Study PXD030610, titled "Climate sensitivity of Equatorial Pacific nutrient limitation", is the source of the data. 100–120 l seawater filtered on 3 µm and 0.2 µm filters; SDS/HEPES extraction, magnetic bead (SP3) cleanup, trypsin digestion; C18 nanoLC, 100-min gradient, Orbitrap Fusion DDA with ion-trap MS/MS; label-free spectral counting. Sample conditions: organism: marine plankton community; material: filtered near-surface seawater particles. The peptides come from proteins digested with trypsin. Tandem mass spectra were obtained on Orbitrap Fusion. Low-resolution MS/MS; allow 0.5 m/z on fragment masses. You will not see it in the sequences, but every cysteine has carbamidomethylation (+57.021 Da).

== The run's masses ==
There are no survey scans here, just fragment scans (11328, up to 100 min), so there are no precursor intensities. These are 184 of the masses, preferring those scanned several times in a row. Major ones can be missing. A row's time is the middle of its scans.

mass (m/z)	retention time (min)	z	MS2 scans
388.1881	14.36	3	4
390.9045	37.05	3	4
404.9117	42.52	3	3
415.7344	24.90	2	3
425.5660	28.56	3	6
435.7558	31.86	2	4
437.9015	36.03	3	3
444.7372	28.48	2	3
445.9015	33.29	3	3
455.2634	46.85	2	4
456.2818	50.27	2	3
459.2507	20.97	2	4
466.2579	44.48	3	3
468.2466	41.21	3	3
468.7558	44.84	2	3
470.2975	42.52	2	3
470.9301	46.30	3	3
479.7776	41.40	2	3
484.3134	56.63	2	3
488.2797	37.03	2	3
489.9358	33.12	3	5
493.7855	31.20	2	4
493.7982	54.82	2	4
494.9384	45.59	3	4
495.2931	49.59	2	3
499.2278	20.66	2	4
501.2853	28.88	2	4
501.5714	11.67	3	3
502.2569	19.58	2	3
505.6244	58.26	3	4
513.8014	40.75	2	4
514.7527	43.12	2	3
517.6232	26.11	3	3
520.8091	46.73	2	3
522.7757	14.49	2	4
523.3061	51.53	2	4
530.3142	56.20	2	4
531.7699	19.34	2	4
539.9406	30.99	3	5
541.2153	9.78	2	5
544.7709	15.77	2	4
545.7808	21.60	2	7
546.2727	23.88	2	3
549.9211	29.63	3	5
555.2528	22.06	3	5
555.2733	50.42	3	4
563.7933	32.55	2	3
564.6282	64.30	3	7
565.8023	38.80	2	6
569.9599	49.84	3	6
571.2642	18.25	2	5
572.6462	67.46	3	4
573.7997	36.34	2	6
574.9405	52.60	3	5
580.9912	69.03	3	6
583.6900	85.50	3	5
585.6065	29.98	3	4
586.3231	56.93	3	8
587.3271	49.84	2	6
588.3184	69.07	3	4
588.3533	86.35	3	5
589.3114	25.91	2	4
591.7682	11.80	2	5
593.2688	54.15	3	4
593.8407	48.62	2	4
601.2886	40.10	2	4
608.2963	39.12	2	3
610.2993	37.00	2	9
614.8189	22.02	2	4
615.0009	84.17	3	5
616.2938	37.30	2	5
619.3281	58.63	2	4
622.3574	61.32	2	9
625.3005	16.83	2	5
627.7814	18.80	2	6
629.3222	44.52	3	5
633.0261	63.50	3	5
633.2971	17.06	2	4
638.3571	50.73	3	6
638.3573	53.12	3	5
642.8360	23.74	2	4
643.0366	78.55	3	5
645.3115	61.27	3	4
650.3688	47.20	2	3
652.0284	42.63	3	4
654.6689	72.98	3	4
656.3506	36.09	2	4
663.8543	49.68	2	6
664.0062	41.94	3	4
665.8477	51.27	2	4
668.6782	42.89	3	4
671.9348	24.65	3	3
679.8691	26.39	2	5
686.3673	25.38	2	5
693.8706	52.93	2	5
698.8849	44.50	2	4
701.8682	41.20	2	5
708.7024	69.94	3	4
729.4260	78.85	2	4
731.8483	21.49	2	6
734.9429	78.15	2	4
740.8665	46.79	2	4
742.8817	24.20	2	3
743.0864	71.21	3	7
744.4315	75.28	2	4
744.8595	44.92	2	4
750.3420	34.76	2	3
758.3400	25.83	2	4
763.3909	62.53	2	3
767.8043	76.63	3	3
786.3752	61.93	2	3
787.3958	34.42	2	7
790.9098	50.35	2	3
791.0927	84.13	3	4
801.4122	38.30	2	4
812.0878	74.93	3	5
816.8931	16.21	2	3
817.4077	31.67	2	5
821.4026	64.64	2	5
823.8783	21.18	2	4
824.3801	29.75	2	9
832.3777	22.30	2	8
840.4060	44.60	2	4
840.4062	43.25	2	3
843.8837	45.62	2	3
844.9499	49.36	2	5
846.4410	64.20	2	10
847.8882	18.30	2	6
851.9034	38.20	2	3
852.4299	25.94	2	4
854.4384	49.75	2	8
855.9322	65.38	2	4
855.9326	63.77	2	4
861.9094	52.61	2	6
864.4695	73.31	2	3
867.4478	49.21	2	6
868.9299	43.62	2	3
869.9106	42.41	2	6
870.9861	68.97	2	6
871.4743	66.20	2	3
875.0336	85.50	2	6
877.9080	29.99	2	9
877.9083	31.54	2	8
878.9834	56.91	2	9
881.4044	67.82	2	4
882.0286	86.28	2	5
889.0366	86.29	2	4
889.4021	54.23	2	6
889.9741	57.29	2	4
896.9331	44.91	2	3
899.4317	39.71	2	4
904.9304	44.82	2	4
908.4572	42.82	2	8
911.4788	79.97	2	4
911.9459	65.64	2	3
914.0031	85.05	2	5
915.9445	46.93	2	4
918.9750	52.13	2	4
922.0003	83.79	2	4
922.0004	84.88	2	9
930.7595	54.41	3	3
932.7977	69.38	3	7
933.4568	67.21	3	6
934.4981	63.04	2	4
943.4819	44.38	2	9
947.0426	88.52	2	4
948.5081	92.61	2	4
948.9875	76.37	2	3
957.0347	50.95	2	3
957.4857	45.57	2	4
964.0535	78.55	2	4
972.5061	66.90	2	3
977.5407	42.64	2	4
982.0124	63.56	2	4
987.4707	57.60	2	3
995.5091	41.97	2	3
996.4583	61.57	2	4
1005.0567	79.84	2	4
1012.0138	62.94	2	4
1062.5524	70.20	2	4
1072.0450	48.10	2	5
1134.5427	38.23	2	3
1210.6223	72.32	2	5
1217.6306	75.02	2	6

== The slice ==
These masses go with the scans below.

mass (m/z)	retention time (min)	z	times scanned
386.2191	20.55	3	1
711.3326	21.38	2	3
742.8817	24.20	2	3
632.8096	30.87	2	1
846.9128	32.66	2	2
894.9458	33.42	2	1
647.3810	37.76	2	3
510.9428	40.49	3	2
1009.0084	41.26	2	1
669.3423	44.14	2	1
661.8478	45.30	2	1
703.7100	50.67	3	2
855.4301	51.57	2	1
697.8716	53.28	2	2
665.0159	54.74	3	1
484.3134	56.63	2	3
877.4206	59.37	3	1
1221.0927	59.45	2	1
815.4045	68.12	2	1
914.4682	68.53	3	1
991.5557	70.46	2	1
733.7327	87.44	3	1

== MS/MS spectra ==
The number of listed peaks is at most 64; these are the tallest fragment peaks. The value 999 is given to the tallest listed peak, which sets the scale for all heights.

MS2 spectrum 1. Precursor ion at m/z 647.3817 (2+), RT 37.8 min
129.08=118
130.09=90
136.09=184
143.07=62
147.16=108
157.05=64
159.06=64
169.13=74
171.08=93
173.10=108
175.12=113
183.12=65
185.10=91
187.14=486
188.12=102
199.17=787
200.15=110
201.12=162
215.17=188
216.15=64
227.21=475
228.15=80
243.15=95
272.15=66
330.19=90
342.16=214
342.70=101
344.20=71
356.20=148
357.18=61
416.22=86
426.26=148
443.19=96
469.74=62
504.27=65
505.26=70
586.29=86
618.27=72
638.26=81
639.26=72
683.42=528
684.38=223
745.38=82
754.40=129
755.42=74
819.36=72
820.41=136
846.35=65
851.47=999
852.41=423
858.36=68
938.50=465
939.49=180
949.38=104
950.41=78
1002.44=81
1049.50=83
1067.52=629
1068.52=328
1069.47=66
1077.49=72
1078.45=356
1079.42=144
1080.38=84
Candidate peptides:
  LIESPAPGIIQR, probability 99%
Peak annotations: 157.05 (y1-H2O); 175.12 (y1); 199.17 (a2); 227.21 (b2); 342.16 (y6^2+); 356.20 (b3); 416.22 (y3); 426.26 (y8^2+); 443.19 (b4); 469.74 (y9^2+); 586.29 (y5); 638.26 (p-H2O^2+); 683.42 (y6); 684.38 (y6 isotope); 754.40 (y7); 755.42 (y7 isotope); 851.47 (y8); 852.41 (y8 isotope); 938.50 (y9); 939.49 (y9 isotope); 1067.52 (y10); 1068.52 (y10 isotope)

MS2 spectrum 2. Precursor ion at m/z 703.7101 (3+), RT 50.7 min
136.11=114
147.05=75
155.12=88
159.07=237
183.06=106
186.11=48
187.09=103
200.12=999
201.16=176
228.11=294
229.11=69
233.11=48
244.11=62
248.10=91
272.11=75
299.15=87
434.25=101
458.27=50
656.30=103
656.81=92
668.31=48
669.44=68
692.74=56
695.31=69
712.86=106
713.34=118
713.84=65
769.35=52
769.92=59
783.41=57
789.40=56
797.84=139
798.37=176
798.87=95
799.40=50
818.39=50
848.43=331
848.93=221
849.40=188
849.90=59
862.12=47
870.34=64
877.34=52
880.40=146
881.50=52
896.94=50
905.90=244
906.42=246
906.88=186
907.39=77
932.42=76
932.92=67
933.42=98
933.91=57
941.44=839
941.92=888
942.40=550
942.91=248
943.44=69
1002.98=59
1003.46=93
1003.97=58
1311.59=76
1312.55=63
Candidate peptides:
  NIADTGILPDRGPNQIWTK, probability 99%
Peak annotations: 147.05 (y1); 159.07 (imm W); 200.12 (a2); 228.11 (b2); 248.10 (y2); 299.15 (b3); 434.25 (y3); 656.30 (y11^2+); 668.31 (b7-NH3); 713.34 (y12^2+); 769.35 (y13^2+); 789.40 (y6); 797.84 (y14^2+); 798.37 (b8); 848.43 (y15^2+); 896.94 (y16-H2O^2+); 906.42 (y16^2+); 932.42 (y17-H2O^2+); 941.92 (y17^2+); 1311.59 (y11); 1312.55 (y11 isotope)

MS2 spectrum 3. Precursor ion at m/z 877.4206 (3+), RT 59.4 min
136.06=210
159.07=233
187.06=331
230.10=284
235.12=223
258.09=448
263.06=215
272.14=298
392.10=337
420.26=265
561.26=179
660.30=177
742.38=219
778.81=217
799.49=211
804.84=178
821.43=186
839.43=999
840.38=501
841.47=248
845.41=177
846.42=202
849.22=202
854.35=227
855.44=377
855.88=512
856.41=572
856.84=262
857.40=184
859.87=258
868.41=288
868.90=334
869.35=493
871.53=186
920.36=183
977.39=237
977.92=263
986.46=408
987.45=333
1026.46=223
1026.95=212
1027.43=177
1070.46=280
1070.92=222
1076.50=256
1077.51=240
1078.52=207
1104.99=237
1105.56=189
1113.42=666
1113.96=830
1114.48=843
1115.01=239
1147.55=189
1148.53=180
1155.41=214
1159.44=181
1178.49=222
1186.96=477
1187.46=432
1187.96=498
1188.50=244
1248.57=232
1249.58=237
Candidate peptides:
  AWM(ox)SSVDQPHENFVFPEEVLPR, probability 99%
Peak annotations: 159.07 (imm W); 230.10 (a2); 258.09 (b2); 272.14 (y2); 420.26 (y7^2+); 561.26 (b5-H2O); 660.30 (b6-H2O); 742.38 (y6); 821.43 (y7-H2O); 839.43 (y7); 840.38 (y7 isotope); 855.88 (y14^2+); 871.53 (p-H2O^3+); 977.39 (y16^2+); 986.46 (y8); 1026.46 (y17^2+); 1070.46 (y18^2+); 1113.96 (y19^2+); 1114.48 (b19-H2O^2+); 1155.41 (b10); 1186.96 (y20^2+)

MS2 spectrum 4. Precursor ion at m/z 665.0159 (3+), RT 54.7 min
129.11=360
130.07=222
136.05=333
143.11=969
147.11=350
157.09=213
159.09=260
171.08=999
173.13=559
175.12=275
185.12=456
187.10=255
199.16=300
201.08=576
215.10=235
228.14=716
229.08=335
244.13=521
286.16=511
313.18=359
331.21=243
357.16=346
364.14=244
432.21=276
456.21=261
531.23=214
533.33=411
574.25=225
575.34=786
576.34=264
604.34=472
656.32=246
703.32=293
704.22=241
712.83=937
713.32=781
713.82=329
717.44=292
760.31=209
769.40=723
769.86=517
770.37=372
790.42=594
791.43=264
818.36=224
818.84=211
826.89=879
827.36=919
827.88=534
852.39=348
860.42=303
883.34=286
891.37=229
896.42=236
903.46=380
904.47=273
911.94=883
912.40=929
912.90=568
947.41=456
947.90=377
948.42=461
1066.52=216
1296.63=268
Candidate peptides:
  VAGLDLGADDYLSKPFSPK, probability 99%
Peak annotations: 129.11 (y1-H2O); 136.05 (imm Y); 143.11 (a2); 147.11 (y1); 171.08 (b2); 228.14 (b3); 244.13 (y2); 331.21 (y3); 456.21 (b5); 575.34 (y5); 576.34 (y5 isotope); 703.32 (y6); 712.83 (y13^2+); 769.40 (y14^2+); 790.42 (y7); 791.43 (y7 isotope); 818.36 (y15-NH3^2+ or y15-H2O^2+); 827.36 (y15^2+); 883.34 (y16^2+); 903.46 (y8); 904.47 (y8 isotope); 912.40 (y17^2+); 947.41 (y18^2+); 1066.52 (y9); 1296.63 (y11)

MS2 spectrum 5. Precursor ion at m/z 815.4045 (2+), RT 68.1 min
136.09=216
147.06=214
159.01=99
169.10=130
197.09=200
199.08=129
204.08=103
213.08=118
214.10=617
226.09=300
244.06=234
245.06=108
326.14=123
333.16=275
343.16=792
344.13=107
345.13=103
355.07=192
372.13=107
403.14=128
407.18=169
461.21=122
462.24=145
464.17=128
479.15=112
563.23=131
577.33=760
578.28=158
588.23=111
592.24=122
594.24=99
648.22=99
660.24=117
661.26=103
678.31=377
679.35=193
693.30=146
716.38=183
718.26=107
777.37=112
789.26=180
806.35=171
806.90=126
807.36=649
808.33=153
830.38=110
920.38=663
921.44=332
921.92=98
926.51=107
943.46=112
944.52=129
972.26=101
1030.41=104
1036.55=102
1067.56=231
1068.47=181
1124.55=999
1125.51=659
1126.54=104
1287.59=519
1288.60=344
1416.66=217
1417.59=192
Candidate peptides:
  VNEYGFIETPFWK, probability 99%
Peak annotations: 136.09 (imm Y); 147.06 (y1); 159.01 (imm W); 197.09 (b2-NH3); 214.10 (b2); 326.14 (b3-NH3); 333.16 (y2); 343.16 (b3); 462.24 (y3-H2O); 563.23 (b5); 577.33 (y4); 578.28 (y4 isotope); 678.31 (y5); 679.35 (y5 isotope); 693.30 (b6-NH3); 807.36 (y6); 808.33 (y6 isotope); 920.38 (y7); 921.44 (y7 isotope); 1067.56 (y8); 1068.47 (y8 isotope); 1124.55 (y9); 1125.51 (y9 isotope); 1287.59 (y10); 1288.60 (y10 isotope); 1416.66 (y11); 1417.59 (y11 isotope)

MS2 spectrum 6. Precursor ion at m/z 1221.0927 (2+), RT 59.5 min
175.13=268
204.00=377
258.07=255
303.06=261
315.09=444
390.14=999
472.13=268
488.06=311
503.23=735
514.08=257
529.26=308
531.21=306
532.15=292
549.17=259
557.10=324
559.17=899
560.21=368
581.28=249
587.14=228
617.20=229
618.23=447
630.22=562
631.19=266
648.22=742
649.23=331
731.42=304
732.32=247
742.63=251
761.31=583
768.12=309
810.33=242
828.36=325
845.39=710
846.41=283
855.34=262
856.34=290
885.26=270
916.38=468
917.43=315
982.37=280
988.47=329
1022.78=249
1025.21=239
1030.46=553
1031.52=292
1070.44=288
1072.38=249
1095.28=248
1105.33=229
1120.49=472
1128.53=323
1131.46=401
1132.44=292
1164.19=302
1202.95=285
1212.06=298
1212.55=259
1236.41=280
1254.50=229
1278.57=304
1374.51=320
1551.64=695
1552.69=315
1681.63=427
Candidate peptides:
  SVFDGAIIDGADFTDANLDLSQR selected as M+1, probability 90%
Peak annotations: 175.13 (y1); 303.06 (y2); 390.14 (y3); 488.06 (b5-H2O); 503.23 (y4); 549.17 (a6); 559.17 (b6-H2O); 560.21 (b6-H2O isotope); 618.23 (y5); 731.42 (y6); 810.33 (y15-H2O^2+); 828.36 (y7-NH3); 845.39 (y7); 846.41 (y7 isotope); 916.38 (y8); 917.43 (y8 isotope); 1212.55 (p-NH3^2+)

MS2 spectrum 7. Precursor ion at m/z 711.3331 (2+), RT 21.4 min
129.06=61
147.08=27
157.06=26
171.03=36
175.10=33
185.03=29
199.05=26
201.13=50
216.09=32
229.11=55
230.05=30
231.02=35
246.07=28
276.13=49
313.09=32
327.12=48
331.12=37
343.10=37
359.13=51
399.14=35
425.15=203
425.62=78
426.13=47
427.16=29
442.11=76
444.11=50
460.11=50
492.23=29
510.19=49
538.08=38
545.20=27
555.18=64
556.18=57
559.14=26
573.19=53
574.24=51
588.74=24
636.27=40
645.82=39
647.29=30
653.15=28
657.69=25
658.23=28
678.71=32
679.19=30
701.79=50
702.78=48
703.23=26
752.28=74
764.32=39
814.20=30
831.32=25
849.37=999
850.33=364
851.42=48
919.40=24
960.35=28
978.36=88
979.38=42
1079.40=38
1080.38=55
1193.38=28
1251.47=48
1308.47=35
Candidate peptides: no confident match

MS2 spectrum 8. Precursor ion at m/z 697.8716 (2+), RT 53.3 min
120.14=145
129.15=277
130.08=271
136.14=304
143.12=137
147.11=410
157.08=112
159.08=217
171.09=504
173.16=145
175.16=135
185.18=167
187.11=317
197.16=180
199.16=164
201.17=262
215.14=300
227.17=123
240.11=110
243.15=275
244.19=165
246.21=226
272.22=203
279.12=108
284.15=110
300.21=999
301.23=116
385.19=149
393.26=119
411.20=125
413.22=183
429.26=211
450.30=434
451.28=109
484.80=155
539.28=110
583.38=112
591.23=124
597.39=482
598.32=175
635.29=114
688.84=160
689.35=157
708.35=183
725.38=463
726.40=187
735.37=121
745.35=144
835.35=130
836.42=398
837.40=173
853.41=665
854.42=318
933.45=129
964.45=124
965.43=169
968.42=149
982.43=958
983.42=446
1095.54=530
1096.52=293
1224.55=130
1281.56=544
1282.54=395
Candidate peptides:
  IGELEQQFGFVK, probability 99%
Peak annotations: 120.14 (imm F); 129.15 (y1-H2O); 143.12 (a2); 147.11 (y1); 171.09 (b2); 246.21 (y2); 272.22 (a3); 300.21 (b3); 385.19 (a4); 393.26 (y3); 413.22 (b4); 450.30 (y4); 451.28 (y4 isotope); 597.39 (y5); 598.32 (y5 isotope); 688.84 (p-H2O^2+); 708.35 (y6-NH3); 725.38 (y6); 726.40 (y6 isotope); 836.42 (y7-NH3); 837.40 (y7-NH3 isotope); 853.41 (y7); 854.42 (y7 isotope); 964.45 (y8-H2O); 965.43 (y8-NH3); 982.43 (y8); 983.42 (y8 isotope); 1095.54 (y9); 1096.52 (y9 isotope); 1224.55 (y10); 1281.56 (y11); 1282.54 (y11 isotope)

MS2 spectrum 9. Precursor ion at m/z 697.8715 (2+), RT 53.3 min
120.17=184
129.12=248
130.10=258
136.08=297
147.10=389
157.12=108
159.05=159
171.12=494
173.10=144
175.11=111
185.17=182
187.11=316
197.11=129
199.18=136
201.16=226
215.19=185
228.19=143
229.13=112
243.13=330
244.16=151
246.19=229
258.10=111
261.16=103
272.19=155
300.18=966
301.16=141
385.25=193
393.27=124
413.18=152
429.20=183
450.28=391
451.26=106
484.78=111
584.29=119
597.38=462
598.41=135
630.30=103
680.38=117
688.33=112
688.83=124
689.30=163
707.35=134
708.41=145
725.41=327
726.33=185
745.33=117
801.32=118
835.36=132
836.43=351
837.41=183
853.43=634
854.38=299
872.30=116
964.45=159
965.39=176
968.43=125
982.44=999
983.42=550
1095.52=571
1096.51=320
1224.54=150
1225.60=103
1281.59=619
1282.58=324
Same precursor as scan 8 and at about the same time. The peaks in common include scan 8's y4, y5, y6, y7, y8, y9, y10 and y11.
Candidate peptides:
  IGELEQQFGFVK, probability 99%
Peak annotations: 120.17 (imm F); 129.12 (y1-H2O); 130.10 (y1-NH3); 147.10 (y1); 171.12 (b2); 228.19 (y2-H2O); 246.19 (y2); 272.19 (a3); 300.18 (b3); 385.25 (a4); 393.27 (y3); 413.18 (b4); 450.28 (y4); 451.26 (y4 isotope); 597.38 (y5); 598.41 (y5 isotope); 688.83 (p-H2O^2+); 707.35 (y6-H2O); 708.41 (y6-NH3); 725.41 (y6); 726.33 (y6 isotope); 836.43 (y7-NH3); 837.41 (y7-NH3 isotope); 853.43 (y7); 854.38 (y7 isotope); 964.45 (y8-H2O); 982.44 (y8); 983.42 (y8 isotope); 1095.52 (y9); 1096.51 (y9 isotope); 1224.54 (y10); 1225.60 (y10 isotope); 1281.59 (y11); 1282.58 (y11 isotope)

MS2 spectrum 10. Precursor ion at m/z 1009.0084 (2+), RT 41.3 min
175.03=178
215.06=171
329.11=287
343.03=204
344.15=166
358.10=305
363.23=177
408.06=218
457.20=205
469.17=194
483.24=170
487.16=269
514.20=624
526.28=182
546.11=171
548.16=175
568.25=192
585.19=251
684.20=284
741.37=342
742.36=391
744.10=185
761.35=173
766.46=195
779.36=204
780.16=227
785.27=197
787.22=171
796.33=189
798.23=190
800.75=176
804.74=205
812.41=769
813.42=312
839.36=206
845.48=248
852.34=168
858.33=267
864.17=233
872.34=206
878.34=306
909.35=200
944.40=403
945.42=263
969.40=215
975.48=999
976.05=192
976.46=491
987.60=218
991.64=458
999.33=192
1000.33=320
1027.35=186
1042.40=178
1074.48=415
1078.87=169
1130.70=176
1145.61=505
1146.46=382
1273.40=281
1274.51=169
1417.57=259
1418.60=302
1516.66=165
Candidate peptides:
  IEDELGSQAVYAGAVGQGPR, probability 99%
Peak annotations: 175.03 (y1); 215.06 (a2); 329.11 (y3); 358.10 (b3); 457.20 (y4); 469.17 (b4-H2O); 487.16 (b4); 514.20 (y5); 684.20 (y7); 741.37 (y8); 812.41 (y9); 813.42 (y9 isotope); 872.34 (b8); 975.48 (y10); 1000.33 (p-H2O^2+); 1042.40 (b10); 1074.48 (y11); 1145.61 (y12); 1146.46 (y12 isotope); 1417.57 (y15)

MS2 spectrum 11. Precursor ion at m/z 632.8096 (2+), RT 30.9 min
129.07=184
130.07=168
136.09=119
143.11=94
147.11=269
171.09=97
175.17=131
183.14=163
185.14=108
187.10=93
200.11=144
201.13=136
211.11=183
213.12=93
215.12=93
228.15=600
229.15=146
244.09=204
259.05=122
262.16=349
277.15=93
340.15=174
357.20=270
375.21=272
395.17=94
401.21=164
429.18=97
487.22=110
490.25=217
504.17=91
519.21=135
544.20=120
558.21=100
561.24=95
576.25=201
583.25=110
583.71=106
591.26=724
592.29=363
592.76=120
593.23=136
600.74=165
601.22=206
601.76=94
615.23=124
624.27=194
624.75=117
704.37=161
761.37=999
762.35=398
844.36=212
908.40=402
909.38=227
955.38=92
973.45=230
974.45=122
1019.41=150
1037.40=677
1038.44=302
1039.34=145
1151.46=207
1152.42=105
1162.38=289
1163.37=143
Candidate peptides:
  LNEM(ox)GITDIDK, probability 99%
Peak annotations: 129.07 (y1-H2O); 147.11 (y1); 200.11 (a2); 211.11 (b2-NH3); 228.15 (b2); 244.09 (y2-H2O); 262.16 (y2); 340.15 (b3-NH3); 357.20 (b3); 375.21 (y3); 487.22 (b4-NH3); 490.25 (y4); 504.17 (b4); 519.21 (y9^2+); 544.20 (b5-NH3); 561.24 (b5); 576.25 (y10^2+); 591.26 (y5); 592.29 (y5 isotope); 704.37 (y6); 761.37 (y7); 762.35 (y7 isotope); 908.40 (y8); 909.38 (y8 isotope); 1019.41 (y9-H2O); 1037.40 (y9); 1038.44 (y9 isotope); 1151.46 (y10); 1152.42 (y10 isotope)

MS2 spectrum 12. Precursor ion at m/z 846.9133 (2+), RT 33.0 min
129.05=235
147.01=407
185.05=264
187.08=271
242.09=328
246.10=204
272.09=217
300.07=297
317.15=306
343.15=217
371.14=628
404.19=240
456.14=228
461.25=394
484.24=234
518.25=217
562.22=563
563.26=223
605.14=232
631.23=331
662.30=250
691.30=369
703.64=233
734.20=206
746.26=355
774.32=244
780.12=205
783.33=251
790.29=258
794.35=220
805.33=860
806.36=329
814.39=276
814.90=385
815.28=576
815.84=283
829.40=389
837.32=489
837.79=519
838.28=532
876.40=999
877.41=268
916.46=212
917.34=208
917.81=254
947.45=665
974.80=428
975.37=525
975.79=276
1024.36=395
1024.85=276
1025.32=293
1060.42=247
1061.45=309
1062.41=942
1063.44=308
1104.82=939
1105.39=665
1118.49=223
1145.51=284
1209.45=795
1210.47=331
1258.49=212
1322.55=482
Candidate peptides:
  LAGELM(ox)DAANETGSAVK, probability 99%
Peak annotations: 129.05 (y1-H2O); 147.01 (y1); 185.05 (b2); 242.09 (b3); 246.10 (y2); 300.07 (y3-NH3); 317.15 (y3); 343.15 (a4); 371.14 (b4); 404.19 (y4); 456.14 (a5); 461.25 (y5); 484.24 (b5); 562.22 (y6); 563.26 (y6 isotope); 605.14 (y12^2+); 631.23 (b6); 691.30 (y7); 746.26 (b7); 790.29 (y16^2+); 805.33 (y8); 806.36 (y8 isotope); 837.79 (p-H2O^2+); 876.40 (y9); 877.41 (y9 isotope); 947.45 (y10); 1062.41 (y11); 1063.44 (y11 isotope); 1209.45 (y12); 1210.47 (y12 isotope); 1322.55 (y13)

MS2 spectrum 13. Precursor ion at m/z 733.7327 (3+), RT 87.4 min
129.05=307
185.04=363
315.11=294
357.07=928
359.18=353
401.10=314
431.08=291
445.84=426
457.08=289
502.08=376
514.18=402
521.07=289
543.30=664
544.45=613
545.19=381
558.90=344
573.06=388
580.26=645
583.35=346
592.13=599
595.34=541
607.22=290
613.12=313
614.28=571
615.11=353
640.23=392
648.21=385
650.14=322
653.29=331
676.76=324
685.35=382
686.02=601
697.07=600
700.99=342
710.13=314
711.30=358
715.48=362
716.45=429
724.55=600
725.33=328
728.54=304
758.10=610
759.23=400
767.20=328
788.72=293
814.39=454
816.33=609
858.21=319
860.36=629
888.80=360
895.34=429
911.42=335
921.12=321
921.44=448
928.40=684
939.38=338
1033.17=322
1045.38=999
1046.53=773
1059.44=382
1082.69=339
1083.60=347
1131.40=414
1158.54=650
Candidate peptides:
  TPGFTGADLANLLNEAAILAAR, probability 90%
Peak annotations: 431.08 (b9^2+); 521.07 (y10^2+); 543.30 (y5); 580.26 (b12^2+); 614.28 (y6); 685.35 (y7); 758.10 (b15^2+); 814.39 (y8); 860.36 (b9); 928.40 (y9); 1045.38 (b11); 1046.53 (b11 isotope); 1158.54 (b12)

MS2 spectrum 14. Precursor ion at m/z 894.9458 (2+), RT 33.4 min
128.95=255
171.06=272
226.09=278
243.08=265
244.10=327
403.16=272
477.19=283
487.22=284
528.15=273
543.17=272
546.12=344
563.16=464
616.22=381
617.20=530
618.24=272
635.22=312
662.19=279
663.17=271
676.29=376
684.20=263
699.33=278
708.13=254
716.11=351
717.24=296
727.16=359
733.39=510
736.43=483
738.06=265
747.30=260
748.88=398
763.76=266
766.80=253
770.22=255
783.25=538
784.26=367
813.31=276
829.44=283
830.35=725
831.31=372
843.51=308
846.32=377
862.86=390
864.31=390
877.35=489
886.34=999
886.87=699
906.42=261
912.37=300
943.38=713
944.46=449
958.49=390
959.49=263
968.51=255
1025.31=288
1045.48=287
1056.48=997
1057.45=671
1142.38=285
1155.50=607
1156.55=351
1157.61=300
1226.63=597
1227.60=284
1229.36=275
Candidate peptides:
  FDDNAAVIINDDKNPK, probability 99%
Peak annotations: 128.95 (y1-H2O); 226.09 (y2-H2O); 244.10 (y2); 546.12 (b5-NH3); 563.16 (b5); 616.22 (b6-H2O); 617.20 (b6-NH3); 618.24 (b6-NH3 isotope); 699.33 (y6-NH3); 733.39 (b7); 763.76 (y14^2+); 813.31 (y7-NH3); 830.35 (y7); 831.31 (y7 isotope); 846.32 (b8); 943.38 (y8); 944.46 (y8 isotope); 1045.48 (a10); 1056.48 (y9); 1057.45 (y9 isotope); 1155.50 (y10); 1156.55 (y10 isotope); 1226.63 (y11); 1227.60 (y11 isotope)

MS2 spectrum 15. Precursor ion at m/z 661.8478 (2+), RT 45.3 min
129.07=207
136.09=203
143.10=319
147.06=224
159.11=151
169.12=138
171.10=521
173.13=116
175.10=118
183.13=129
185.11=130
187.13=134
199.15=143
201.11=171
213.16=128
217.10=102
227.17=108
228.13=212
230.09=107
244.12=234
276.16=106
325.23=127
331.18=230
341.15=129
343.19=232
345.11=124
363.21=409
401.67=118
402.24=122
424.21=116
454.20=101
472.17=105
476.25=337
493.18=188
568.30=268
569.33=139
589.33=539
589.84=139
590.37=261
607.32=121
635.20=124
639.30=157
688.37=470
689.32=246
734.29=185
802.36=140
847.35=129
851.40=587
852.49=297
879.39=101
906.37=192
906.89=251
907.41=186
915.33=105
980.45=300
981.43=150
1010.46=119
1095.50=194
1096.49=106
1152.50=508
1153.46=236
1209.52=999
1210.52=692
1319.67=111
Candidate peptides:
  LGGDEYVLLSEK, probability 99%
Peak annotations: 129.07 (y1-H2O); 136.09 (imm Y); 143.10 (a2); 147.06 (y1); 171.10 (b2); 228.13 (b3); 276.16 (y2); 343.19 (b4); 345.11 (y3-H2O); 363.21 (y3); 454.20 (b5-H2O); 472.17 (b5); 476.25 (y4); 589.33 (y5); 635.20 (b6); 688.37 (y6); 689.32 (y6 isotope); 734.29 (b7); 847.35 (b8); 851.40 (y7); 852.49 (y7 isotope); 980.45 (y8); 981.43 (y8 isotope); 1095.50 (y9); 1096.49 (y9 isotope); 1152.50 (y10); 1153.46 (y10 isotope); 1209.52 (y11); 1210.52 (y11 isotope)

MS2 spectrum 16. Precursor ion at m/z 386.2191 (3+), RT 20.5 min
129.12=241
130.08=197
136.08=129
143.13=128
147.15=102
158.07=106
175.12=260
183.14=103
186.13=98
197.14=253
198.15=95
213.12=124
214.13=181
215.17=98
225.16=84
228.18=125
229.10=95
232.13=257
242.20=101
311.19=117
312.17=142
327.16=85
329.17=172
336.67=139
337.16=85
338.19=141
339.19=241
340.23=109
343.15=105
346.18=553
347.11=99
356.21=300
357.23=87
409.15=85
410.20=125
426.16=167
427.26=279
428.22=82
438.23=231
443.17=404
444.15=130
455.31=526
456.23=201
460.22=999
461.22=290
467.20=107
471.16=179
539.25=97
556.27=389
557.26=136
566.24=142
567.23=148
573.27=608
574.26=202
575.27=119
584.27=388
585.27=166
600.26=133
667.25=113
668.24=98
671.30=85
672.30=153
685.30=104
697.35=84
Candidate peptides:
  KLNVELNNGR, probability 99%
Peak annotations: 158.07 (y1-NH3); 175.12 (y1); 214.13 (a2 or y2-H2O); 225.16 (b2-NH3); 228.18 (b4^2+); 232.13 (y2); 242.20 (b2); 329.17 (y3-NH3); 338.19 (b3-H2O); 339.19 (b3-NH3); 346.18 (y3); 356.21 (b3); 357.23 (b3 isotope); 438.23 (b4-NH3); 443.17 (y4-NH3); 444.15 (y4-NH3 isotope); 455.31 (b4); 456.23 (b4 isotope); 460.22 (y4); 461.22 (y4 isotope); 573.27 (y5); 574.26 (y5 isotope); 584.27 (b5); 585.27 (b5 isotope); 697.35 (b6)

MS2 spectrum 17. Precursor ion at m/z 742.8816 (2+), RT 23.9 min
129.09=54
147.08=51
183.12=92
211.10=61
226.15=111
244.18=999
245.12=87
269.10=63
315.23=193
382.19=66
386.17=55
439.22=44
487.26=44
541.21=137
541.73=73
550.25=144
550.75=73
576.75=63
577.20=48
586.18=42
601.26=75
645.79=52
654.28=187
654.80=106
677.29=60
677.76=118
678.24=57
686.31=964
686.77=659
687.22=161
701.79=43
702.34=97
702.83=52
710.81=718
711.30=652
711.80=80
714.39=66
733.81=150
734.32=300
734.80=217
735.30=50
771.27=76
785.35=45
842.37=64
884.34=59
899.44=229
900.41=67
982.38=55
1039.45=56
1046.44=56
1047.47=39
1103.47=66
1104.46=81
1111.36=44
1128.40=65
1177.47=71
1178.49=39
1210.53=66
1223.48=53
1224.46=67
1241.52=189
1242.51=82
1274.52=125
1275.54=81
Candidate peptides:
  KDCVAKSYFAAPK, probability 75%
  M(ox)GLQHQSSKDLPK, probability 5%
More than one peptide fits the precursor and some of the fragments.
Peak annotations, assuming the first: 129.09 (y1-H2O); 147.08 (y1); 226.15 (b2-H2O or y2-H2O); 244.18 (y2); 315.23 (y3); 541.21 (y10^2+ or b9-H2O^2+); 550.25 (b9^2+); 702.34 (b6); 734.32 (p-H2O^2+); 1241.52 (b11 or y11)

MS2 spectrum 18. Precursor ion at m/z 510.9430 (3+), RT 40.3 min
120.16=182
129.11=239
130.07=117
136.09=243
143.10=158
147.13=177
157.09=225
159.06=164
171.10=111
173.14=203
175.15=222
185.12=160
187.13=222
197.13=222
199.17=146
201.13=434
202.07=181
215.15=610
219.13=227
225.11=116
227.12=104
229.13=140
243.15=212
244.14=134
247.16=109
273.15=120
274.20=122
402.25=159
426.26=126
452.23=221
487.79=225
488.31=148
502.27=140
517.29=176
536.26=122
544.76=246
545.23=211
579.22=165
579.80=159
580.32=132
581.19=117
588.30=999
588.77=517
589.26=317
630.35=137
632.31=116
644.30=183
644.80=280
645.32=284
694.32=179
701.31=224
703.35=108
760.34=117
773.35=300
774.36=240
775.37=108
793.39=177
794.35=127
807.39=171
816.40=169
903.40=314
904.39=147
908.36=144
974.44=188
Candidate peptides:
  LEDAKSNESKGKPK, probability 95%
Peak annotations: 129.11 (y1-H2O); 147.13 (y1); 215.15 (a2); 225.11 (b2-H2O); 227.12 (y2-NH3); 243.15 (b2); 487.79 (y9^2+ or b9^2+); 644.80 (y12^2+ or b12^2+); 773.35 (y7); 974.44 (b9 or y9)

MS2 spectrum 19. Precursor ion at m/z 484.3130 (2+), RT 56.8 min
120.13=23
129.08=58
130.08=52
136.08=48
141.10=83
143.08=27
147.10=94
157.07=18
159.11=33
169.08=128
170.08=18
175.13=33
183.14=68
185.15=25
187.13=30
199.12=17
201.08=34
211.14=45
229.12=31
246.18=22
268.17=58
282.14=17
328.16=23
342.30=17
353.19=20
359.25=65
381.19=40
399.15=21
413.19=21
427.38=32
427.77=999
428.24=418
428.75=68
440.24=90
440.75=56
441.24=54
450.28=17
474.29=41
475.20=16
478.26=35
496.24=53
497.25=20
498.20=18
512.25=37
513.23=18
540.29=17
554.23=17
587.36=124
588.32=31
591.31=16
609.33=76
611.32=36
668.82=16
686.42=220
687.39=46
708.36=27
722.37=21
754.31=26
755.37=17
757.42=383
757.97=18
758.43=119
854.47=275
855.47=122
Candidate peptides:
  IPAVLDLVK, probability 99%
Peak annotations: 129.08 (y1-H2O); 147.10 (y1); 183.14 (a2); 211.14 (b2); 246.18 (y2); 359.25 (y3); 381.19 (b4); 427.77 (y8^2+); 474.29 (y4); 475.20 (y4 isotope); 587.36 (y5); 588.32 (y5 isotope); 591.31 (b6-H2O); 609.33 (b6); 686.42 (y6); 687.39 (y6 isotope); 722.37 (b7); 757.42 (y7); 854.47 (y8); 855.47 (y8 isotope)

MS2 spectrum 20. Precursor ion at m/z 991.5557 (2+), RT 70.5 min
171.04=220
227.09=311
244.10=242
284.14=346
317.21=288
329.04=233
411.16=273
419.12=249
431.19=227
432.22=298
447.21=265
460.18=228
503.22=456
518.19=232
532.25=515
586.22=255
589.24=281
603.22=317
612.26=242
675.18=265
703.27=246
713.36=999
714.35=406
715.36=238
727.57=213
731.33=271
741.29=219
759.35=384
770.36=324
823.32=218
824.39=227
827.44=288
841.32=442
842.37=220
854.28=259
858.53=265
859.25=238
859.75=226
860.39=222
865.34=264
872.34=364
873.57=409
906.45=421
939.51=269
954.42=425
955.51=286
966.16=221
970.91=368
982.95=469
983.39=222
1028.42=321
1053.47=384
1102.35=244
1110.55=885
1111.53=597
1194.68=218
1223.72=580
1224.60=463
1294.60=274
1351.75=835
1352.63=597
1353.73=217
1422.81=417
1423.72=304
Candidate peptides:
  IGPEYAGALGVLQPIADGLK, probability 50%
  IGPEYAGALGVLQPLADGLK, probability 50%
The sequence fits with Ile and with Leu.
Peak annotations, assuming the first: 171.04 (b2); 317.21 (y3); 432.22 (y4); 503.22 (y5); 532.25 (a5); 612.26 (y12^2+); 713.36 (y7); 714.35 (y7 isotope); 731.33 (a8); 741.29 (b8-H2O); 759.35 (b8); 823.32 (y8-H2O); 824.39 (y8-NH3); 841.32 (y8); 842.37 (y8 isotope); 854.28 (b9-H2O); 872.34 (b9); 906.45 (y18^2+); 954.42 (y9); 955.51 (y9 isotope); 982.95 (p-H2O^2+); 1028.42 (b11); 1053.47 (y10); 1110.55 (y11); 1111.53 (y11 isotope); 1223.72 (y12); 1224.60 (y12 isotope); 1294.60 (y13); 1351.75 (y14); 1352.63 (y14 isotope); 1422.81 (y15); 1423.72 (y15 isotope)

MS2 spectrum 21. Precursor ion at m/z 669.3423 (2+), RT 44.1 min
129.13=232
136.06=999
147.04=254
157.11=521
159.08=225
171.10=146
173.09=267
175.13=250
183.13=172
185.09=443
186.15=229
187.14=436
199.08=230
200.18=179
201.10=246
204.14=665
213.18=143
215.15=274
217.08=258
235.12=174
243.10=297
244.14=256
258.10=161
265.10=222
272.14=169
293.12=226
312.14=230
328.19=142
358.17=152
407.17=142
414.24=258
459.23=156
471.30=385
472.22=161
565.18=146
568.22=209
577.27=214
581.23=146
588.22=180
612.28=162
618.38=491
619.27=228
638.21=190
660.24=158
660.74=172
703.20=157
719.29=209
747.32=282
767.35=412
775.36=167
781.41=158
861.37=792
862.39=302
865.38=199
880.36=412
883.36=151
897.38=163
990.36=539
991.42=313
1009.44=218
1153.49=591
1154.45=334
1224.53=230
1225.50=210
Candidate peptides:
  LAYENEFGPIGK, probability 99%
Peak annotations: 129.13 (y1-H2O); 136.06 (imm Y); 147.04 (y1); 157.11 (a2); 185.09 (b2); 204.14 (y2); 414.24 (y4); 459.23 (b4-H2O); 471.30 (y5); 472.22 (y5 isotope); 577.27 (y10^2+); 618.38 (y6); 619.27 (y6 isotope); 660.24 (p-H2O^2+); 703.20 (b6-NH3); 747.32 (y7); 861.37 (y8); 862.39 (y8 isotope); 990.36 (y9); 991.42 (y9 isotope); 1153.49 (y10); 1154.45 (y10 isotope); 1224.53 (y11); 1225.50 (y11 isotope)

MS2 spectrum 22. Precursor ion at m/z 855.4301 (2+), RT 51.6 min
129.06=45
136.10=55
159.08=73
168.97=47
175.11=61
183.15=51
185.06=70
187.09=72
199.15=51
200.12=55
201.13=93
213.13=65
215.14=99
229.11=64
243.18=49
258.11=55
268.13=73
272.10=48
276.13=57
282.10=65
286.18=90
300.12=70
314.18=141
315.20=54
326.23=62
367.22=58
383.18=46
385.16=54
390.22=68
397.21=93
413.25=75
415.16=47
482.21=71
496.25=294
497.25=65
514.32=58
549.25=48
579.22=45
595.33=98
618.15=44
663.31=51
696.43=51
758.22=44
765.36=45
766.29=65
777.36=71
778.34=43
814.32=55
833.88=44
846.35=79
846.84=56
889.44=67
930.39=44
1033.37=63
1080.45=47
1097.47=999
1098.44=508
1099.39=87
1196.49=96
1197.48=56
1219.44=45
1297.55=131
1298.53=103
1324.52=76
Candidate peptides: none found

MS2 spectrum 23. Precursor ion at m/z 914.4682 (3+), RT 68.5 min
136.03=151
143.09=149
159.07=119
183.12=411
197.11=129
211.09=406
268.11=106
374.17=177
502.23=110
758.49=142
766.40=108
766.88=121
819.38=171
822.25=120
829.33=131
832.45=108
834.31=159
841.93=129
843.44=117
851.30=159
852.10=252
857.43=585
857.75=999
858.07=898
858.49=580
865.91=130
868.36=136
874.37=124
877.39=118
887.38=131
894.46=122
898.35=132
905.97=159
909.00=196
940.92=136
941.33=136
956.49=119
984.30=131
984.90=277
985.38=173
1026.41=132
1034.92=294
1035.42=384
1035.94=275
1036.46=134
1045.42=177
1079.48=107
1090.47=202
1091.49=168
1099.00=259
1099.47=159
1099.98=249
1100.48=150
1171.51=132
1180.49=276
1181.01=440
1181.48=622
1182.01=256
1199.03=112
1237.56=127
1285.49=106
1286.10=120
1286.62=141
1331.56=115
Candidate peptides:
  AVPIYQTSSYVFDNAEHGANLFGLK, probability 90%
Peak annotations: 136.03 (imm Y); 143.09 (a2); 159.07 (y3^2+); 268.11 (b3); 766.88 (y14^2+); 819.38 (y8); 829.33 (b15^2+); 832.45 (a8); 843.44 (b8-NH3); 857.75 (y23^3+); 898.35 (y16^2+); 941.33 (y17^2+); 956.49 (y9); 984.90 (y18^2+); 1026.41 (b19^2+ or y19-H2O^2+); 1035.42 (y19^2+); 1099.47 (y20^2+); 1181.48 (y21^2+); 1237.56 (y22^2+); 1286.62 (y23^2+)

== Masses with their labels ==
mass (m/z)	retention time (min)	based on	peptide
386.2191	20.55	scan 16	KLNVELNNGR
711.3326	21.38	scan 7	not assigned
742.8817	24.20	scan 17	KDCVAKSYFAAPK (uncertain)
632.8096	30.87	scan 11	LNEM(ox)GITDIDK
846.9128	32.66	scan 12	LAGELM(ox)DAANETGSAVK
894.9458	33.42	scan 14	FDDNAAVIINDDKNPK
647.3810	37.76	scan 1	LIESPAPGIIQR
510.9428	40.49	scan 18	LEDAKSNESKGKPK
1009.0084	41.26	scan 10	IEDELGSQAVYAGAVGQGPR
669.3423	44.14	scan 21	LAYENEFGPIGK
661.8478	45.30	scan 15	LGGDEYVLLSEK
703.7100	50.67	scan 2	NIADTGILPDRGPNQIWTK
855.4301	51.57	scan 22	not assigned
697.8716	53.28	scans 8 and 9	IGELEQQFGFVK
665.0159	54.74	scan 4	VAGLDLGADDYLSKPFSPK
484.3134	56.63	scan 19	IPAVLDLVK
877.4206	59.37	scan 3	AWM(ox)SSVDQPHENFVFPEEVLPR
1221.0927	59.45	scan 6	SVFDGAIIDGADFTDANLDLSQR selected as M+1
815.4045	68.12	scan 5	VNEYGFIETPFWK
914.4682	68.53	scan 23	AVPIYQTSSYVFDNAEHGANLFGLK
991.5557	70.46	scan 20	IGPEYAGALGVLQPIADGLK (I or L uncertain)
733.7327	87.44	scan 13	TPGFTGADLANLLNEAAILAAR